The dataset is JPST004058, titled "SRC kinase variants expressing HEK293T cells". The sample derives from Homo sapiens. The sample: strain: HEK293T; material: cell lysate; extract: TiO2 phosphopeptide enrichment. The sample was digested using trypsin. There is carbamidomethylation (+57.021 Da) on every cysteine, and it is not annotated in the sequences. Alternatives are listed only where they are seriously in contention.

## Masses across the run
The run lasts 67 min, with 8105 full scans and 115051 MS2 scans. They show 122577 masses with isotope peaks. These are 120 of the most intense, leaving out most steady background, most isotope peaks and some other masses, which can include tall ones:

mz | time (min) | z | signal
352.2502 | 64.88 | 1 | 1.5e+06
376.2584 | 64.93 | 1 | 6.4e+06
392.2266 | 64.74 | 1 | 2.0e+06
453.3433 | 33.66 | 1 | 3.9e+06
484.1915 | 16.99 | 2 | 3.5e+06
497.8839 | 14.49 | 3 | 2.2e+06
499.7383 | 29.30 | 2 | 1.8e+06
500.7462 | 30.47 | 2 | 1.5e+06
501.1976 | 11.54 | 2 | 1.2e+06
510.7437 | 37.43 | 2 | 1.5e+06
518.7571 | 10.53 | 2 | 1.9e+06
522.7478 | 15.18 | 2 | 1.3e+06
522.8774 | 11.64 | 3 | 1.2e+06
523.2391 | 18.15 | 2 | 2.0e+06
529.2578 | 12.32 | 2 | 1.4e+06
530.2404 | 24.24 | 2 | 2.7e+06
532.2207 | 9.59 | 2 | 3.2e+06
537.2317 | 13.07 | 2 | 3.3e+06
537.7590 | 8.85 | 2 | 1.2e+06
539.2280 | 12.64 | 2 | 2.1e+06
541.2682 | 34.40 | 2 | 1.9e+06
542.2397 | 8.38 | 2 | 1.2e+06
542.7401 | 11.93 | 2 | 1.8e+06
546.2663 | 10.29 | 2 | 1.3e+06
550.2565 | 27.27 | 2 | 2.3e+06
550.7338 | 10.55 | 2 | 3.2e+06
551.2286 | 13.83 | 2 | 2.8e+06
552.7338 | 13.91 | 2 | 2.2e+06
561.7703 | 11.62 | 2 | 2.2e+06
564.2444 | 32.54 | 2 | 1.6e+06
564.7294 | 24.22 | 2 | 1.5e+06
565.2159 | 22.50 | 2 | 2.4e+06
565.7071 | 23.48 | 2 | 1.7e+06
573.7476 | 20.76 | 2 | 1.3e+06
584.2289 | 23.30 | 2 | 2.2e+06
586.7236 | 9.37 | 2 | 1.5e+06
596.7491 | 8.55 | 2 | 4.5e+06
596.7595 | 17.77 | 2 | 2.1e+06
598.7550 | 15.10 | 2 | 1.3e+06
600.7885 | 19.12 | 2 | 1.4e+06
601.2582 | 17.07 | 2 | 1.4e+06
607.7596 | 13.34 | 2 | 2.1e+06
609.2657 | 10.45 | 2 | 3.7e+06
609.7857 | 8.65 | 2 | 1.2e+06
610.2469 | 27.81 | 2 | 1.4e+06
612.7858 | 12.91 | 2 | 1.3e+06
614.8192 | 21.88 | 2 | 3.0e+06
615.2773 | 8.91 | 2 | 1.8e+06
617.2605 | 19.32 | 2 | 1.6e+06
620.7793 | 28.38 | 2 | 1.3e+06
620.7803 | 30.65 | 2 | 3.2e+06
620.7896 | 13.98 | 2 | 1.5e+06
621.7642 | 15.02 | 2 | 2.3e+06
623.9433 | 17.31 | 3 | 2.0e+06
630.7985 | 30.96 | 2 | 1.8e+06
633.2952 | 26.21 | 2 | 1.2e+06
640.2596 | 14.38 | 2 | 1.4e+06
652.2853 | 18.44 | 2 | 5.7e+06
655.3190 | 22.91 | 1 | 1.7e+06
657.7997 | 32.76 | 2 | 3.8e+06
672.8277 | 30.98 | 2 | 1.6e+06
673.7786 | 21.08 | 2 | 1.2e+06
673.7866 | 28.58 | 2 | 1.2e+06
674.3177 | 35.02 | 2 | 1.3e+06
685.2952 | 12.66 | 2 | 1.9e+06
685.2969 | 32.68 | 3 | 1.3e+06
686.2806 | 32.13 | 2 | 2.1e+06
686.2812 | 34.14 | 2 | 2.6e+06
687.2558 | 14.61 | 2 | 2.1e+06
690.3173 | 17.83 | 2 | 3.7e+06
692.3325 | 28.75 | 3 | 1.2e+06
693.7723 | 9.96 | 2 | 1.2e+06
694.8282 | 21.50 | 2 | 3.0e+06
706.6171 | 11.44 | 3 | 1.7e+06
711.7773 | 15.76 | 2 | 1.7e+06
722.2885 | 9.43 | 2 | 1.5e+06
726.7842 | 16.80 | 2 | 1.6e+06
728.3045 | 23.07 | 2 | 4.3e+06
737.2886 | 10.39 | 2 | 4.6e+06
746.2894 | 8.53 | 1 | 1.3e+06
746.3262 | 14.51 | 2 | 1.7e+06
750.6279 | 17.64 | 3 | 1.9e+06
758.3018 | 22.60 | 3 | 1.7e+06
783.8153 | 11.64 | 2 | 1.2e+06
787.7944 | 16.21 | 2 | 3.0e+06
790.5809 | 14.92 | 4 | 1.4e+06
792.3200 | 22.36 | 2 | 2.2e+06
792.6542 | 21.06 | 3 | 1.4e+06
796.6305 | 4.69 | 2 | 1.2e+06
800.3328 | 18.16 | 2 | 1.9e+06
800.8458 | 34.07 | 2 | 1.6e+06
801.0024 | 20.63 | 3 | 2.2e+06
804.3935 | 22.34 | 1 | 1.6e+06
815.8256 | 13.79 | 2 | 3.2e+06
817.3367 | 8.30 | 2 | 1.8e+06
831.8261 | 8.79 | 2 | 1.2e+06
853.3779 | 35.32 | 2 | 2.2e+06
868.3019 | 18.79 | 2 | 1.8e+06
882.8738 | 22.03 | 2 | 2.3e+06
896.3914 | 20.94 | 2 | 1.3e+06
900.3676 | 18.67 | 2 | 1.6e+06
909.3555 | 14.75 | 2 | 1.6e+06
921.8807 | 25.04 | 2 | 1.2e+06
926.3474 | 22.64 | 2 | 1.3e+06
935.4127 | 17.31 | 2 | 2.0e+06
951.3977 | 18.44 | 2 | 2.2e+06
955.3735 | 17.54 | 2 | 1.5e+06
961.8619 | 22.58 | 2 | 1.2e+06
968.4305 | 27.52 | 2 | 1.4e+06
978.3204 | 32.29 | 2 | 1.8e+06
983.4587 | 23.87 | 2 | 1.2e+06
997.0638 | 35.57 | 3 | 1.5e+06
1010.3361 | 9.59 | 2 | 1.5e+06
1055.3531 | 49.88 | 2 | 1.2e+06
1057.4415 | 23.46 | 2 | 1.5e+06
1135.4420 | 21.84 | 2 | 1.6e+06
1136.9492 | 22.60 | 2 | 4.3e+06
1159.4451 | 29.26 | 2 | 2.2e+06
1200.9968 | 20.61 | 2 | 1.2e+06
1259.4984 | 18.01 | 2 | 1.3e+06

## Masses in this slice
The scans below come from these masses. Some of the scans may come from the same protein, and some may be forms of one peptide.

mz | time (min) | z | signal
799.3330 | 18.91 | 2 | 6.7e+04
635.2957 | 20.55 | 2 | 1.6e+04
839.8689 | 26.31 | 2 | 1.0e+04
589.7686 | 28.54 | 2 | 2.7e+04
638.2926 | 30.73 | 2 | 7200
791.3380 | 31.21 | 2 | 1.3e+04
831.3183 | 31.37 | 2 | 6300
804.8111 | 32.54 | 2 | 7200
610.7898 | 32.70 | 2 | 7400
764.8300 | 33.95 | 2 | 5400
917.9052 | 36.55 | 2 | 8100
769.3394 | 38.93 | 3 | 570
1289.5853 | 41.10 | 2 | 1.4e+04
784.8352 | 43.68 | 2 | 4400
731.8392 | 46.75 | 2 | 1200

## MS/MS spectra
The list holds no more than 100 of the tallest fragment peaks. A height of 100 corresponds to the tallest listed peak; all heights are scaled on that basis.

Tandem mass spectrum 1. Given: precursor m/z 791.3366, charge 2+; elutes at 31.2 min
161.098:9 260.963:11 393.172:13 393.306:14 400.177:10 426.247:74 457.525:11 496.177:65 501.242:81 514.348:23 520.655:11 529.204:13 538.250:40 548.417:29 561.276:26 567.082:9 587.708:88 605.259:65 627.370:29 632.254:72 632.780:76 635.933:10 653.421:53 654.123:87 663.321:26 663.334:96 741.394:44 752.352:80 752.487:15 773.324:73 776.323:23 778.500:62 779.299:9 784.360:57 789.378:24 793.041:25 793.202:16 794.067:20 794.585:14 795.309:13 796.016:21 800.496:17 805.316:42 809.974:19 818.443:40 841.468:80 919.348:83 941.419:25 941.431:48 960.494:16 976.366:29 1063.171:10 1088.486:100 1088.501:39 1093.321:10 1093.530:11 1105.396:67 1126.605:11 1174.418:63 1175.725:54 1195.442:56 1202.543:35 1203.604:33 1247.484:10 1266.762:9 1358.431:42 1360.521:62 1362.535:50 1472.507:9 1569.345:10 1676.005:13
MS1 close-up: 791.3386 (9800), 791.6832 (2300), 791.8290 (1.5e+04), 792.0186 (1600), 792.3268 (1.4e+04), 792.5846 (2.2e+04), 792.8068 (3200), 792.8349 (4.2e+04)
Ranking:
- HY(+79.97)LFYDGESVSGK: 0.85
Identified fragments:
mz,ion
1088.486,y10+
663.334,y7+
587.708,b9-H2O++
919.348,b6+
1105.396,b8+
1174.418,b9-H2O+
1360.521,b11-H2O+
976.366,b7+
941.419,y9+

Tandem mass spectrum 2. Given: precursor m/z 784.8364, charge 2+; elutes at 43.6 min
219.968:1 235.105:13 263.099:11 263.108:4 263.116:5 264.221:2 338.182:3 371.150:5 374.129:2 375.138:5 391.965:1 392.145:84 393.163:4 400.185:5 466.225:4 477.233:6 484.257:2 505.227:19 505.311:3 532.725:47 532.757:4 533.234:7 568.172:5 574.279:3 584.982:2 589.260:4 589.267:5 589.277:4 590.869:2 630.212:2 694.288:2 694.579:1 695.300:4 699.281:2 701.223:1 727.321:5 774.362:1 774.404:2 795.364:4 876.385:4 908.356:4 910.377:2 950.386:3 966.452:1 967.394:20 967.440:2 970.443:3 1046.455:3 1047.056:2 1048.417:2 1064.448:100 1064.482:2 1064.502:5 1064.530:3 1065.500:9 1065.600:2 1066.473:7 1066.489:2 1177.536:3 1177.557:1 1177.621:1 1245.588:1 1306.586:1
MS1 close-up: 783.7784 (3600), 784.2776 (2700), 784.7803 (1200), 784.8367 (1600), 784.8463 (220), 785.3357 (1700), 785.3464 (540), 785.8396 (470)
Ranking:
- DFELPGDTLY(+79.97)YR: 0.90
- DFELPGDTLYY(+79.97)R: 0.05
Too few site-determining ions to place the modification firmly.
Identified fragments for the leading candidate:
mz,ion
1064.448,y8+
392.145,b3+
532.725,y8++
967.394,y7+
505.227,b4+
235.105,a2+
263.099,b2+
477.233,a4+
727.321,y11++
589.267,y9++
338.182,y2+
1177.536,y9+
1046.455,y8-H2O+
970.443,b9-H2O+
374.129,b3-H2O+
694.288,y4+
910.377,y6+
1306.586,y10+

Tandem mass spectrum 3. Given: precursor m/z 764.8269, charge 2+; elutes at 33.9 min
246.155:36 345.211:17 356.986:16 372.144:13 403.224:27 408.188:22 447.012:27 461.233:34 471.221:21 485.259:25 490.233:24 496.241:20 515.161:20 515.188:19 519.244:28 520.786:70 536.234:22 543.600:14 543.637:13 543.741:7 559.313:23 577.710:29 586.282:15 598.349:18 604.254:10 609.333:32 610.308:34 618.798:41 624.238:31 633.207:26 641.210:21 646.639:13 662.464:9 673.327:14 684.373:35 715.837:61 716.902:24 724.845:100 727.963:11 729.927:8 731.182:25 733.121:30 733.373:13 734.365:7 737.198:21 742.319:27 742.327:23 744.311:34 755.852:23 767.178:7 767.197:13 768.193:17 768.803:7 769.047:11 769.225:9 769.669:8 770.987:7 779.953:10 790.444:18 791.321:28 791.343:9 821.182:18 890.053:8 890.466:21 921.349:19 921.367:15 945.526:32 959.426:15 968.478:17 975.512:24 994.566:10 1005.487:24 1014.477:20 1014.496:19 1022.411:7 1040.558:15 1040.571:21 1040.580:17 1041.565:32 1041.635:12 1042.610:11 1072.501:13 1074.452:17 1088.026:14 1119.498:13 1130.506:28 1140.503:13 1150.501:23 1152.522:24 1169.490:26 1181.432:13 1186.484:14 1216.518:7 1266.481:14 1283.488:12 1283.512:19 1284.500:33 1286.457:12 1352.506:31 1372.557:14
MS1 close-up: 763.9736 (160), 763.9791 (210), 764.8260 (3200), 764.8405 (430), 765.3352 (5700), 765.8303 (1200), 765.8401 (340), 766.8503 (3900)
Ranking:
- RY(+79.97)DYLEFTDAR: 0.85
- RYDY(+79.97)LEFTDAR: 0.05
Too few site-determining ions to place the modification firmly.
Identified fragments for the leading candidate:
mz,ion
715.837,p-H3PO4++
246.155,y2+
791.321,b5+
515.161,b3+
1014.496,y8+
1266.481,b9-NH3+
1372.557,y10+
372.144,a2+
1283.488,b9+

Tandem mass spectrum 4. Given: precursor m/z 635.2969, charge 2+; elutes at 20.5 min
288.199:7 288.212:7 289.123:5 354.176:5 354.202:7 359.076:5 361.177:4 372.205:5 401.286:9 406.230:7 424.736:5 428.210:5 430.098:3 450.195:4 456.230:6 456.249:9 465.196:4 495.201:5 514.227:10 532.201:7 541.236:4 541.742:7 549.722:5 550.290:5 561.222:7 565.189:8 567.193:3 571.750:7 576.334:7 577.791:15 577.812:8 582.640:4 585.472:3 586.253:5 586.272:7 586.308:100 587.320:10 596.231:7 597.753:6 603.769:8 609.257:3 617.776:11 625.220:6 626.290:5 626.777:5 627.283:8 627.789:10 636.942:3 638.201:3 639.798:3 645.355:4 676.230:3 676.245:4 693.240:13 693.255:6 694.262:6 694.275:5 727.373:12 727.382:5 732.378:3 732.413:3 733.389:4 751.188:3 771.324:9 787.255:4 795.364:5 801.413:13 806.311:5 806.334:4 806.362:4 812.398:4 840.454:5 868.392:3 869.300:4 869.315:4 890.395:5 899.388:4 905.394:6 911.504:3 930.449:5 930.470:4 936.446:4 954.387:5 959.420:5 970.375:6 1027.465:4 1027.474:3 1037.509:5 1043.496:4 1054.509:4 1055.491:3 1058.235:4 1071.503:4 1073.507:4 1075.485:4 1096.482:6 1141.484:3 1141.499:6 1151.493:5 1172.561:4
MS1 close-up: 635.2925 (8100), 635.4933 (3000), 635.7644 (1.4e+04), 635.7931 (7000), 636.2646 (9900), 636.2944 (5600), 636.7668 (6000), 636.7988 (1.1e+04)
Ranking:
- KNQS(+79.97)SEDILR: 0.75
- KNQSS(+79.97)EDILR: 0.25
Too few site-determining ions to place the modification firmly.
Identified fragments for the leading candidate:
mz,ion
586.308,p-H3PO4++
801.413,y7-H3PO4+
514.227,y8++
771.324,b7-H3PO4+
401.286,y3+
288.199,y2+
354.176,b3-NH3+
626.290,p-H2O++
626.777,p-NH3++
645.355,y5+
450.195,y7++
899.388,y7+
1043.496,y9-H3PO4+
869.300,b7+
732.378,y6+
1141.484,y9+

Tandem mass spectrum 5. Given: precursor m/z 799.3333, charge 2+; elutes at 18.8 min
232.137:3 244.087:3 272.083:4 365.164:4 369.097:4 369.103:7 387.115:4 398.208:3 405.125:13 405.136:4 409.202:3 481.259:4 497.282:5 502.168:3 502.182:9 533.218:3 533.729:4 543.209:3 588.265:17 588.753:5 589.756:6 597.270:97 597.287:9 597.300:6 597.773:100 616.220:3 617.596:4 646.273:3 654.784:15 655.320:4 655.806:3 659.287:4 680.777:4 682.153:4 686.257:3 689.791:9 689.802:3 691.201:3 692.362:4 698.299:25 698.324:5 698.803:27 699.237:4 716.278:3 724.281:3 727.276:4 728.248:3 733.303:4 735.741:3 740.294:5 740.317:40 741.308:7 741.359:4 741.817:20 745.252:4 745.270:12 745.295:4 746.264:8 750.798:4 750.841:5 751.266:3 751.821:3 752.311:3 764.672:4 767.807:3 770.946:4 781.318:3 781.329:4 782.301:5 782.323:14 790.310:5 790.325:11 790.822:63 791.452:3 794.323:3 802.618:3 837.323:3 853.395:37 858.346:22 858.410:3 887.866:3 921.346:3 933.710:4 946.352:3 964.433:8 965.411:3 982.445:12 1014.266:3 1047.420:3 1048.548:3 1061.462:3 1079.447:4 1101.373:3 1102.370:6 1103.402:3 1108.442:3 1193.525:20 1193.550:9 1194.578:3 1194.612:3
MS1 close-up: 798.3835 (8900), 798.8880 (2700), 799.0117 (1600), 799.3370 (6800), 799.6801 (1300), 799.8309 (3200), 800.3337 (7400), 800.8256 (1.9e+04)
Ranking:
- DSSDPNELY(+79.97)VNHK: 0.99
Identified fragments:
mz,ion
597.773,y9++ M+1
597.270,y9++
790.822,p-NH3++
740.317,y5+
853.395,y6+
698.803,y11++ M+1
698.299,y11++
858.346,b8+
1193.525,y9+
741.817,y12++
588.265,y9-H2O++
654.784,y10++
405.125,b4+
745.270,b7+
982.445,y7+
790.325,p-H2O++
502.182,b5+
689.791,y11-NH3++
964.433,y7-H2O+
497.282,y4+
588.753,y9-NH3++
733.303,y12-NH3++
1079.447,y8-NH3+
387.115,b4-H2O+
965.411,y7-NH3+
616.220,b6+
646.273,y10-NH3++
1101.373,b9+

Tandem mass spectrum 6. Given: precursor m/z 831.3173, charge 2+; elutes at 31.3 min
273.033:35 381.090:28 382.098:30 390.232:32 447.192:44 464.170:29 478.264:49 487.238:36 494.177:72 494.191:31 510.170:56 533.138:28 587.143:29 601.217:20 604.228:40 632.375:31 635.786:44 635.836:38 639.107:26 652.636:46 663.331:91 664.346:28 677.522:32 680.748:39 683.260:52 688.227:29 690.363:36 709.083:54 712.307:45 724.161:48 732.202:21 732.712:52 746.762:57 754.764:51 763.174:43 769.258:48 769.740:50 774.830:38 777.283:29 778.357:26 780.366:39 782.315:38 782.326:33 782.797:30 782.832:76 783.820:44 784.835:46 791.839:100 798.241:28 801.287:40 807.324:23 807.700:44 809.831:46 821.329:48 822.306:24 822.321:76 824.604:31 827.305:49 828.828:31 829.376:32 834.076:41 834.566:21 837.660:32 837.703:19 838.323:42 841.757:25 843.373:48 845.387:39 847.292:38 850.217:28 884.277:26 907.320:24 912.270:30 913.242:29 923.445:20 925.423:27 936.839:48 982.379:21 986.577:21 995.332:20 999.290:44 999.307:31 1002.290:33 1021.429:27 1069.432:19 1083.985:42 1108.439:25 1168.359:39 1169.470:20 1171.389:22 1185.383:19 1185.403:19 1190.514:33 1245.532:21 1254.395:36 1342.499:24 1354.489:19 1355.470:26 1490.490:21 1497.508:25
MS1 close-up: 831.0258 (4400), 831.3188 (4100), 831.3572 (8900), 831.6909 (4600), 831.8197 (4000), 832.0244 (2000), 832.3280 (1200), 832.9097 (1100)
Compared with scan 1, this peptide measures about 79.96 Da heavier. Shared peaks include that scan's y7+. Moved by the same mass: scan 1's b6+ to 999.307, b8+ to 1185.383.
Ranking:
- HY(+79.97)LFY(+79.97)DGESVSGK: 0.90
Identified fragments:
mz,ion
663.331,y7+
494.177,b3+
1254.395,b9-H2O+
782.326,p-H3PO4++
390.232,y4+
999.307,b6+
381.090,b2+
884.277,b5+
778.357,y8+
1497.508,b12-H2O+
822.306,p-H2O++
1185.383,b8+

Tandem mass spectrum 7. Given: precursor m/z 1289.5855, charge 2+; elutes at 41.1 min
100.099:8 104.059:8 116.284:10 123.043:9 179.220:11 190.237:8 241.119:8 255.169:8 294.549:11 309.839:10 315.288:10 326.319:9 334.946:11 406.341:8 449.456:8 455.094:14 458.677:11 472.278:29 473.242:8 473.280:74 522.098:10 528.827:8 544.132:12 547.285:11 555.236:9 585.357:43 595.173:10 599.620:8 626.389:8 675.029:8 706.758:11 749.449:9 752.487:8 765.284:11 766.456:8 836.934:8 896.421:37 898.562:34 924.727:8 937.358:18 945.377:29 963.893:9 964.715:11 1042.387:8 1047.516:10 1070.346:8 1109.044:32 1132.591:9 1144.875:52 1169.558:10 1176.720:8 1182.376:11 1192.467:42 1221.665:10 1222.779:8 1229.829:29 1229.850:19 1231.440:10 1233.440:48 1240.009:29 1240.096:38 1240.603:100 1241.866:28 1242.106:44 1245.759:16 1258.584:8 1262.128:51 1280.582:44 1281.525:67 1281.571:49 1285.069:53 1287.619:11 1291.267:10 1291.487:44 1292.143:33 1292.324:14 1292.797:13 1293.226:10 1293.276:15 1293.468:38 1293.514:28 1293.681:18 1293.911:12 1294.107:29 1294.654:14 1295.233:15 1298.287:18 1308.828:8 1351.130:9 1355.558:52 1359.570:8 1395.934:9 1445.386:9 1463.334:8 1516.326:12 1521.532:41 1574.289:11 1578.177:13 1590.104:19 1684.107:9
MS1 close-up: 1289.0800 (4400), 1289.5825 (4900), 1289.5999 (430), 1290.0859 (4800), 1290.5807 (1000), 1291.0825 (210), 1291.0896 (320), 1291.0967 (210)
Ranking:
- ALSSLHGDDQDS(+79.97)EDEVLTIPEVK selected as M+1: 0.15
- ALSS(+79.97)LHGDDQDSEDEVLTIPEVK selected as M+1: 0.10
Too few site-determining ions to place the modification firmly.
Identified fragments for the leading candidate:
mz,ion
1240.603,p-H3PO4++ M+1
1280.582,p-NH3++
585.357,y5+
1240.096,p-H3PO4++
896.421,b9+
898.562,y8+
472.278,b5+

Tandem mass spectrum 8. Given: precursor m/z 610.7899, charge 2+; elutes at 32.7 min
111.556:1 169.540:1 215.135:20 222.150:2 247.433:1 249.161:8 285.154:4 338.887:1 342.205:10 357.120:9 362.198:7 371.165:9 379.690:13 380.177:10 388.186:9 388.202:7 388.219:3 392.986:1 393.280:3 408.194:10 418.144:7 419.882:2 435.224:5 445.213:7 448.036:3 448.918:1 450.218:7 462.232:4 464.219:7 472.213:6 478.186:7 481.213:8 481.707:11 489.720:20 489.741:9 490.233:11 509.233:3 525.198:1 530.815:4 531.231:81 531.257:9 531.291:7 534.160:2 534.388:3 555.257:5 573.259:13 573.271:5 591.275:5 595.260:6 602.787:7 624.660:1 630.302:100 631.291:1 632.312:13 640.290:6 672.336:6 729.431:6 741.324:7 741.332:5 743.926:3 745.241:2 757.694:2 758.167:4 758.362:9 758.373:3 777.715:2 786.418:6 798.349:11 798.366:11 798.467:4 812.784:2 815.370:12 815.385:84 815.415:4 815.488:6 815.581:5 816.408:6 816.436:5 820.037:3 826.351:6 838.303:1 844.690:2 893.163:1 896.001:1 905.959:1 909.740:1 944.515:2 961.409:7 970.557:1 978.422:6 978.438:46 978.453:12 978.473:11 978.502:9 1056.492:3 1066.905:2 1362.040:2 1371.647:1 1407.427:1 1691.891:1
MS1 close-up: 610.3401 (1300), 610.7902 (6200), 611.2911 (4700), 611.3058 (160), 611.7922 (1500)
Ranking:
- ELYGQVLY(+79.97)R: 0.99
Identified fragments:
mz,ion
630.302,y4+
815.385,y6+
531.231,y3+
978.438,y7+
489.720,y7++
215.135,a2+
379.690,y5++
798.349,y6-NH3+
408.194,y6++
371.165,y5-NH3++
357.120,int LY(+79.97)
758.362,y5+
388.186,b3-H2O+
481.213,y7-NH3++
961.409,y7-NH3+
418.144,y2+
445.213,b4-H2O+
786.418,b7-NH3+
672.336,b6-H2O+
573.271,b5-H2O+
591.275,b5+
741.332,y5-NH3+
462.232,int LYGQ
285.154,int GQV

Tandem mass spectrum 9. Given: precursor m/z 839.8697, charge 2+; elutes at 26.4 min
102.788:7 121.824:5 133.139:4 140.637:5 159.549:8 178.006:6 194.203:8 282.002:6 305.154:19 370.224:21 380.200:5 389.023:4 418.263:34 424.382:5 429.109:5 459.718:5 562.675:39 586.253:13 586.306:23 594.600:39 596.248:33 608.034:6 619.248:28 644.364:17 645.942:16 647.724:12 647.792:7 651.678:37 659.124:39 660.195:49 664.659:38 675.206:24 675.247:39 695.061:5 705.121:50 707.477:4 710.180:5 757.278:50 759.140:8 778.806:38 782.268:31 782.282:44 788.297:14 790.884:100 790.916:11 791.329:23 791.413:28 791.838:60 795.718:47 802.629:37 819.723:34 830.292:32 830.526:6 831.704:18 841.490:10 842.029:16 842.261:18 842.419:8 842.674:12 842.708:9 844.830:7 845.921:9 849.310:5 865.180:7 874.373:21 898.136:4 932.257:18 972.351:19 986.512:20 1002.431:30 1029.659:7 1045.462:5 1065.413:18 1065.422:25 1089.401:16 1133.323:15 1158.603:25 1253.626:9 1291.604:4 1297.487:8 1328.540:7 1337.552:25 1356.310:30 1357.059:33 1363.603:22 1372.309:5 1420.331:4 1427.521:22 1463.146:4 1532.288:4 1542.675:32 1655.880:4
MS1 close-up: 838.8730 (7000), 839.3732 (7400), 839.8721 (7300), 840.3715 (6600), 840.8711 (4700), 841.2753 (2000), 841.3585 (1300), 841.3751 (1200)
Ranking:
- HS(+79.97)SEATEVNPESLAK: 0.80
- HSS(+79.97)EATEVNPESLAK: 0.10
Too few site-determining ions to place the modification firmly.
Identified fragments for the leading candidate:
mz,ion
790.884,p-H3PO4++
418.263,y4+
1158.603,y11+
675.206,b6-H2O+
1363.603,b13-H3PO4+
986.512,y9+
644.364,y6+

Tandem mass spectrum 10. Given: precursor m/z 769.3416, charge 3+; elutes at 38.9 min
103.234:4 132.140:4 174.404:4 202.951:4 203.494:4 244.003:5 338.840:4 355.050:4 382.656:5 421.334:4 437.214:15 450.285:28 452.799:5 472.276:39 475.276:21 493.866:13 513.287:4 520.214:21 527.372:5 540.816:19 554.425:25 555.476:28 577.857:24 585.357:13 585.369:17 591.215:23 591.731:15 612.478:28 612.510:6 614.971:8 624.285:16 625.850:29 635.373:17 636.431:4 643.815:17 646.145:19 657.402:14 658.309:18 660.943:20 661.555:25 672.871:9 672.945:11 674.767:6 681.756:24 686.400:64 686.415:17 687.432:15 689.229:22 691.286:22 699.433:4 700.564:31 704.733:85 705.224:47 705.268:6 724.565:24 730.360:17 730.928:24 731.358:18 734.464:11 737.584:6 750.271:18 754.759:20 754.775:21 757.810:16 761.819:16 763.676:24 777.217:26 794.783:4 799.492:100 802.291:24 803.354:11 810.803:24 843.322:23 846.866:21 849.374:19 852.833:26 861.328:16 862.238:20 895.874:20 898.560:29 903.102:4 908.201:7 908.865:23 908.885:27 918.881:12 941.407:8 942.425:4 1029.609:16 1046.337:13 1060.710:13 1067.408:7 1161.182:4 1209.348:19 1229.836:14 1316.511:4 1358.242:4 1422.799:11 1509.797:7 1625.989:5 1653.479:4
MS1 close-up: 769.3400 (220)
Ranking:
- S(+79.97)LHGDDQDSEDEVLTIPEVK: 0.85
Identified fragments:
mz,ion
799.492,y7+
704.733,b12++
705.224,b6+
472.276,y4+
898.560,y8+
802.291,b14-NH3++
810.803,b14++
908.865,b16-H2O++
591.215,b11-H3PO4++
686.415,y6+
761.819,b14-H3PO4++
861.328,b15++
585.357,y5+
705.268,b13-H3PO4++

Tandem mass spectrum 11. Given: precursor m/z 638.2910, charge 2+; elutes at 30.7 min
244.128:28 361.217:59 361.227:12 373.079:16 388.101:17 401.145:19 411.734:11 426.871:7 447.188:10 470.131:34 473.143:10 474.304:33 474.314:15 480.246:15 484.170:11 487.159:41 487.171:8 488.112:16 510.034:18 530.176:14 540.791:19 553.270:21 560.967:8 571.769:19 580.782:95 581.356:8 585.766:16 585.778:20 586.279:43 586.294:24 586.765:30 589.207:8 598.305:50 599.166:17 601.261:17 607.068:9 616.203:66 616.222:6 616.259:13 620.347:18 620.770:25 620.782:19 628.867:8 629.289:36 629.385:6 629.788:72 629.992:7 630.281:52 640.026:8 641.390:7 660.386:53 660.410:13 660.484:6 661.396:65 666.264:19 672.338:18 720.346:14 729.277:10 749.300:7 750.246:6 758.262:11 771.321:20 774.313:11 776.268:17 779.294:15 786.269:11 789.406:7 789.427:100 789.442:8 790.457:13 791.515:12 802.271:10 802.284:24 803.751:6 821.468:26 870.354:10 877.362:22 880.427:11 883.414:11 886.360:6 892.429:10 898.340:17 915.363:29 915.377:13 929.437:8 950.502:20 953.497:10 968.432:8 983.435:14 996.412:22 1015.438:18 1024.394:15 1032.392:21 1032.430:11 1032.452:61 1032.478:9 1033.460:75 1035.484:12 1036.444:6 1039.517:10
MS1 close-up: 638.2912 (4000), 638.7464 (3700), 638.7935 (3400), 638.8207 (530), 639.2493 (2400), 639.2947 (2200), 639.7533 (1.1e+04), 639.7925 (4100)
Ranking:
- DKY(+79.97)EWLVSR: 0.99
Identified fragments:
mz,ion
789.427,y6+
580.782,y8++
1033.460,y7+ M+1
629.788,p-NH3++
616.203,b4+
1032.452,y7+
361.217,y3+
660.386,y5+
487.159,b3+
629.289,p-H2O++
470.131,b3-NH3+
474.304,y4+
915.363,b6+
244.128,b2+
802.284,b5+
996.412,b7-H2O+
571.769,y8-H2O++
1015.438,y7-NH3+
898.340,b6-NH3+
599.166,b4-NH3+

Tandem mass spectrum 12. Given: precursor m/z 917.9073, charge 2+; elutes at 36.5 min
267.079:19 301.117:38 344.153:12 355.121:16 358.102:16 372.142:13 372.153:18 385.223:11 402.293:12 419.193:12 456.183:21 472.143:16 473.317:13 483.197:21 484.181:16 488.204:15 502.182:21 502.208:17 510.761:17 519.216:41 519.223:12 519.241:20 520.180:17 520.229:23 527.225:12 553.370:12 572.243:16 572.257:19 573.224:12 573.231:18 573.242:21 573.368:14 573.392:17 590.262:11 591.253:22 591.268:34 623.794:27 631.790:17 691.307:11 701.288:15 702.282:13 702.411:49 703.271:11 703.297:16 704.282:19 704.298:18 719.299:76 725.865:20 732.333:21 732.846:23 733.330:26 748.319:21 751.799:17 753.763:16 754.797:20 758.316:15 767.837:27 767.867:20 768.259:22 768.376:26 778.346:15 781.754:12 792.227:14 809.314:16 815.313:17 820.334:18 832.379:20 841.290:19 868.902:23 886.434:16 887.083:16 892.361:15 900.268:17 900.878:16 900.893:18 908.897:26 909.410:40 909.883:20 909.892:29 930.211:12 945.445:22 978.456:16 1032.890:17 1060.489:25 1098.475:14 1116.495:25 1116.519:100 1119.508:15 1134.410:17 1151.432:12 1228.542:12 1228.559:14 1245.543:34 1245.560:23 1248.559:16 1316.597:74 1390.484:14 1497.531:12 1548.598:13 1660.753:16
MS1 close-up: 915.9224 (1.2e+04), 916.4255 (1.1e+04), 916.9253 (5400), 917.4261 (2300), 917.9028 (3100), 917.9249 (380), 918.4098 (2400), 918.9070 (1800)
Ranking:
- GNEAFAEGNY(+79.97)ETAILR: 0.99
Identified fragments:
mz,ion
1116.519,y9+
719.299,b7+
1316.597,y11+
702.411,y6+
301.117,b3+
1245.543,y10+
767.837,y13++
908.897,p-H2O++
868.902,p-H3PO4++
945.445,y7+
732.333,y12++
832.379,y14++
372.153,b4+
573.231,b6-NH3+
572.243,b6-H2O+
355.121,b4-NH3+
758.316,b8-H2O+
701.288,b7-H2O+
573.368,y5+
702.282,b7-NH3+
419.193,int EAFA
519.223,b5+
1228.542,y10-NH3+
590.262,b6+
691.307,a7+

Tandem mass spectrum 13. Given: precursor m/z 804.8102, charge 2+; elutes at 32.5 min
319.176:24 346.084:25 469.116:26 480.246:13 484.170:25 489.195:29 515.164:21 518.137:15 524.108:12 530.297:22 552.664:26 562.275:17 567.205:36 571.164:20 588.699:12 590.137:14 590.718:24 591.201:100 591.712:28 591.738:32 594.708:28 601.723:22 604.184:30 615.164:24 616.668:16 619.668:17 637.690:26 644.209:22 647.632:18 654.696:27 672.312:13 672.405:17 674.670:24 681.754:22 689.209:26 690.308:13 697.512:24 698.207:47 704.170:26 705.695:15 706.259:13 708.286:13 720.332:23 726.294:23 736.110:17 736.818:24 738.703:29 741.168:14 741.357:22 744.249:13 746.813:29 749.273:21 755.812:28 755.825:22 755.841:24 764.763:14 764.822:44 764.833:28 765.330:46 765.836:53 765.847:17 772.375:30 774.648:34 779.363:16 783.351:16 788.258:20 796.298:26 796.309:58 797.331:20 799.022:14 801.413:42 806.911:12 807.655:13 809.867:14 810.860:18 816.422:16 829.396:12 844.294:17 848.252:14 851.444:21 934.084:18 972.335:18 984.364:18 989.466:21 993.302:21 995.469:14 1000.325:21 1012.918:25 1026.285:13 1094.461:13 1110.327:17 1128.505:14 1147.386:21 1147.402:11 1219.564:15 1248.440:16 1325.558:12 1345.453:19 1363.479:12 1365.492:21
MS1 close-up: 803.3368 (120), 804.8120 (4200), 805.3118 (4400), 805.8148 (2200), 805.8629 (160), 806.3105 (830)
Compared with scan 3, the neutral mass is about 79.97 Da heavier. Recurring here: scan 3's b3+. Shifted by that mass: scan 3's b9+ to 1363.479, y8+ to 1094.461.
Ranking:
- RY(+79.97)DY(+79.97)LEFTDAR: 0.90
Identified fragments:
mz,ion
796.298,p-NH3++
720.332,y6-H2O+
755.825,p-H3PO4++
1000.325,b6+
1147.386,b7+
515.164,b3+
1345.453,b9-H2O+
972.335,a6+
1248.440,b8+
741.168,b4-NH3+
1094.461,y8+
1363.479,b9+

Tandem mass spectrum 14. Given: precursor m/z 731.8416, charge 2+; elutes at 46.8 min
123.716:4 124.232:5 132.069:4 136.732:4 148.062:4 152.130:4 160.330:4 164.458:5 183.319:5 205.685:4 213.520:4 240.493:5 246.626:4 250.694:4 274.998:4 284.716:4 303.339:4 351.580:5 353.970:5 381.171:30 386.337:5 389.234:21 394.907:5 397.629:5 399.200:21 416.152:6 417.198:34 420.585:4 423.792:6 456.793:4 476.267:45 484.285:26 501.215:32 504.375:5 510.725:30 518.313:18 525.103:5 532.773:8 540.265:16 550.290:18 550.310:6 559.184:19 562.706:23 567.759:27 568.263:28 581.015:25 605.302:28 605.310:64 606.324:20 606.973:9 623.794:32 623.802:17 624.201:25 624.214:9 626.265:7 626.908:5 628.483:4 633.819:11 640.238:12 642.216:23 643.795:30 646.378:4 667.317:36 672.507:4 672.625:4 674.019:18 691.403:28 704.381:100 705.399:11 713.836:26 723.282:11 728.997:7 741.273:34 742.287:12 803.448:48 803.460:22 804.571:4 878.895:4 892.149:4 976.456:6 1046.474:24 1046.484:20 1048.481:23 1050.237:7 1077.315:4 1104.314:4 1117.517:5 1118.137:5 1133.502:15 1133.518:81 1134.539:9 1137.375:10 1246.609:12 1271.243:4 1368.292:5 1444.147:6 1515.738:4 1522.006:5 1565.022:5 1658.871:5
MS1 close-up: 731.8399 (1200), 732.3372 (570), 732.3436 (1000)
Ranking:
- ESLSY(+79.97)VVESIEK: 0.99
Identified fragments:
mz,ion
704.381,y6+
1133.518,y9+
605.310,y5+
803.448,y7+
476.267,y4+
667.317,y11++
417.198,b4+
741.273,b6-H2O+
642.216,b5-H2O+
389.234,y3+
1046.484,y8+
623.802,y10++
1246.609,y10+

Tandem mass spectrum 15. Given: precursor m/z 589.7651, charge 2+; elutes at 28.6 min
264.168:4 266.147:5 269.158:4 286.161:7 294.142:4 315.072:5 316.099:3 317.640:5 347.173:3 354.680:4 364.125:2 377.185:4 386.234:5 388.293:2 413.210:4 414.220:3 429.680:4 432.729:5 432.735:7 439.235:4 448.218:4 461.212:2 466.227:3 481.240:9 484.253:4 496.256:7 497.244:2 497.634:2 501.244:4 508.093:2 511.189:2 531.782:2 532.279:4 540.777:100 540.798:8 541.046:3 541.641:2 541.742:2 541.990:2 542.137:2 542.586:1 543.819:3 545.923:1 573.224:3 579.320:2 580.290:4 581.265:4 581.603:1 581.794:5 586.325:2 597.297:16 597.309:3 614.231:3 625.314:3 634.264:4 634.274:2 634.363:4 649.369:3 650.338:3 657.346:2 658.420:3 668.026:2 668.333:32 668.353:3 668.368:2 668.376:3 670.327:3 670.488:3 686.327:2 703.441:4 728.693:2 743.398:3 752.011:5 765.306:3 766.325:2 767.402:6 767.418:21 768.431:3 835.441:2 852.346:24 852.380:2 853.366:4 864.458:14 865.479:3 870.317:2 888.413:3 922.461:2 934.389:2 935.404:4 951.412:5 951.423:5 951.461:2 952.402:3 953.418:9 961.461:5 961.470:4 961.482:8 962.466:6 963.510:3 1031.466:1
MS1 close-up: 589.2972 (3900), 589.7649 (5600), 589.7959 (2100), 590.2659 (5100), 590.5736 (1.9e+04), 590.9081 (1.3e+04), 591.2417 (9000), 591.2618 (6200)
Ranking:
- FS(+79.97)PVATASYR: 0.99
Identified fragments:
mz,ion
540.777,p-H3PO4++
668.333,y6+
597.297,y5+
864.458,y8+
496.256,y4+
432.735,y8++
767.402,y7+
315.072,b2+
413.210,b4-H3PO4+
484.253,b5-H3PO4+
650.338,y6-H2O+
511.189,b4+
364.125,int S(+79.97)PV
1031.466,y9+

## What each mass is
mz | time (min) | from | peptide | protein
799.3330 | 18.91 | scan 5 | DSSDPNELY(+79.97)VNHK | POLR1C
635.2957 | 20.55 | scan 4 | KNQS(+79.97)SEDILR (site uncertain) | TP53BP2
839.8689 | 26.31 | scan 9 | HS(+79.97)SEATEVNPESLAK (site uncertain) | ZZEF1
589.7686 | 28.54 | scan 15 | FS(+79.97)PVATASYR | POLR1C
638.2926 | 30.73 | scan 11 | DKY(+79.97)EWLVSR | ARHGAP35
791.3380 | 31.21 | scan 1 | HY(+79.97)LFYDGESVSGK | VPS26A
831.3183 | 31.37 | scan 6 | HY(+79.97)LFY(+79.97)DGESVSGK | VPS26A
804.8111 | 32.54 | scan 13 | RY(+79.97)DY(+79.97)LEFTDAR | ZZEF1
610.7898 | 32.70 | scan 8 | ELYGQVLY(+79.97)R | SRP72
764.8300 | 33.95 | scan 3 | RY(+79.97)DYLEFTDAR (site uncertain) | ZZEF1
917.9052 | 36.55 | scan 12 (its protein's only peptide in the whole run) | GNEAFAEGNY(+79.97)ETAILR | TTC12 (rests on one peptide)
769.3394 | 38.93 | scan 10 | S(+79.97)LHGDDQDSEDEVLTIPEVK | IGF2R
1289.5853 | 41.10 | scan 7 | ALSSLHGDDQDS(+79.97)EDEVLTIPEVK selected as M+1 (only a guess) | IGF2R, if the peptide is right
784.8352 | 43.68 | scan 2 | DFELPGDTLY(+79.97)YR (site uncertain) | ZZEF1
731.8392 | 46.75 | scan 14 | ESLSY(+79.97)VVESIEK | ARHGAP35

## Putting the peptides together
- Scans 2, 3, 9 and 13: 3 peptides of Zinc finger ZZ-type and EF-hand domain-containing protein 1 (ZZEF1, O43149). These scans cover residues 1134-1144, 1404-1418 and 2767-2778 of its 2961 residues.
- Scans 5 and 15: 2 peptides of DNA-directed RNA polymerases I and III subunit RPAC1 (POLR1C, O15160). These scans cover residues 155-167 and 225-234 of its 346 residues.
- Scans 11 and 14: 2 peptides of Rho GTPase-activating protein 35 (ARHGAP35, Q9NRY4). These scans cover residues 275-283 and 669-680 of its 1499 residues.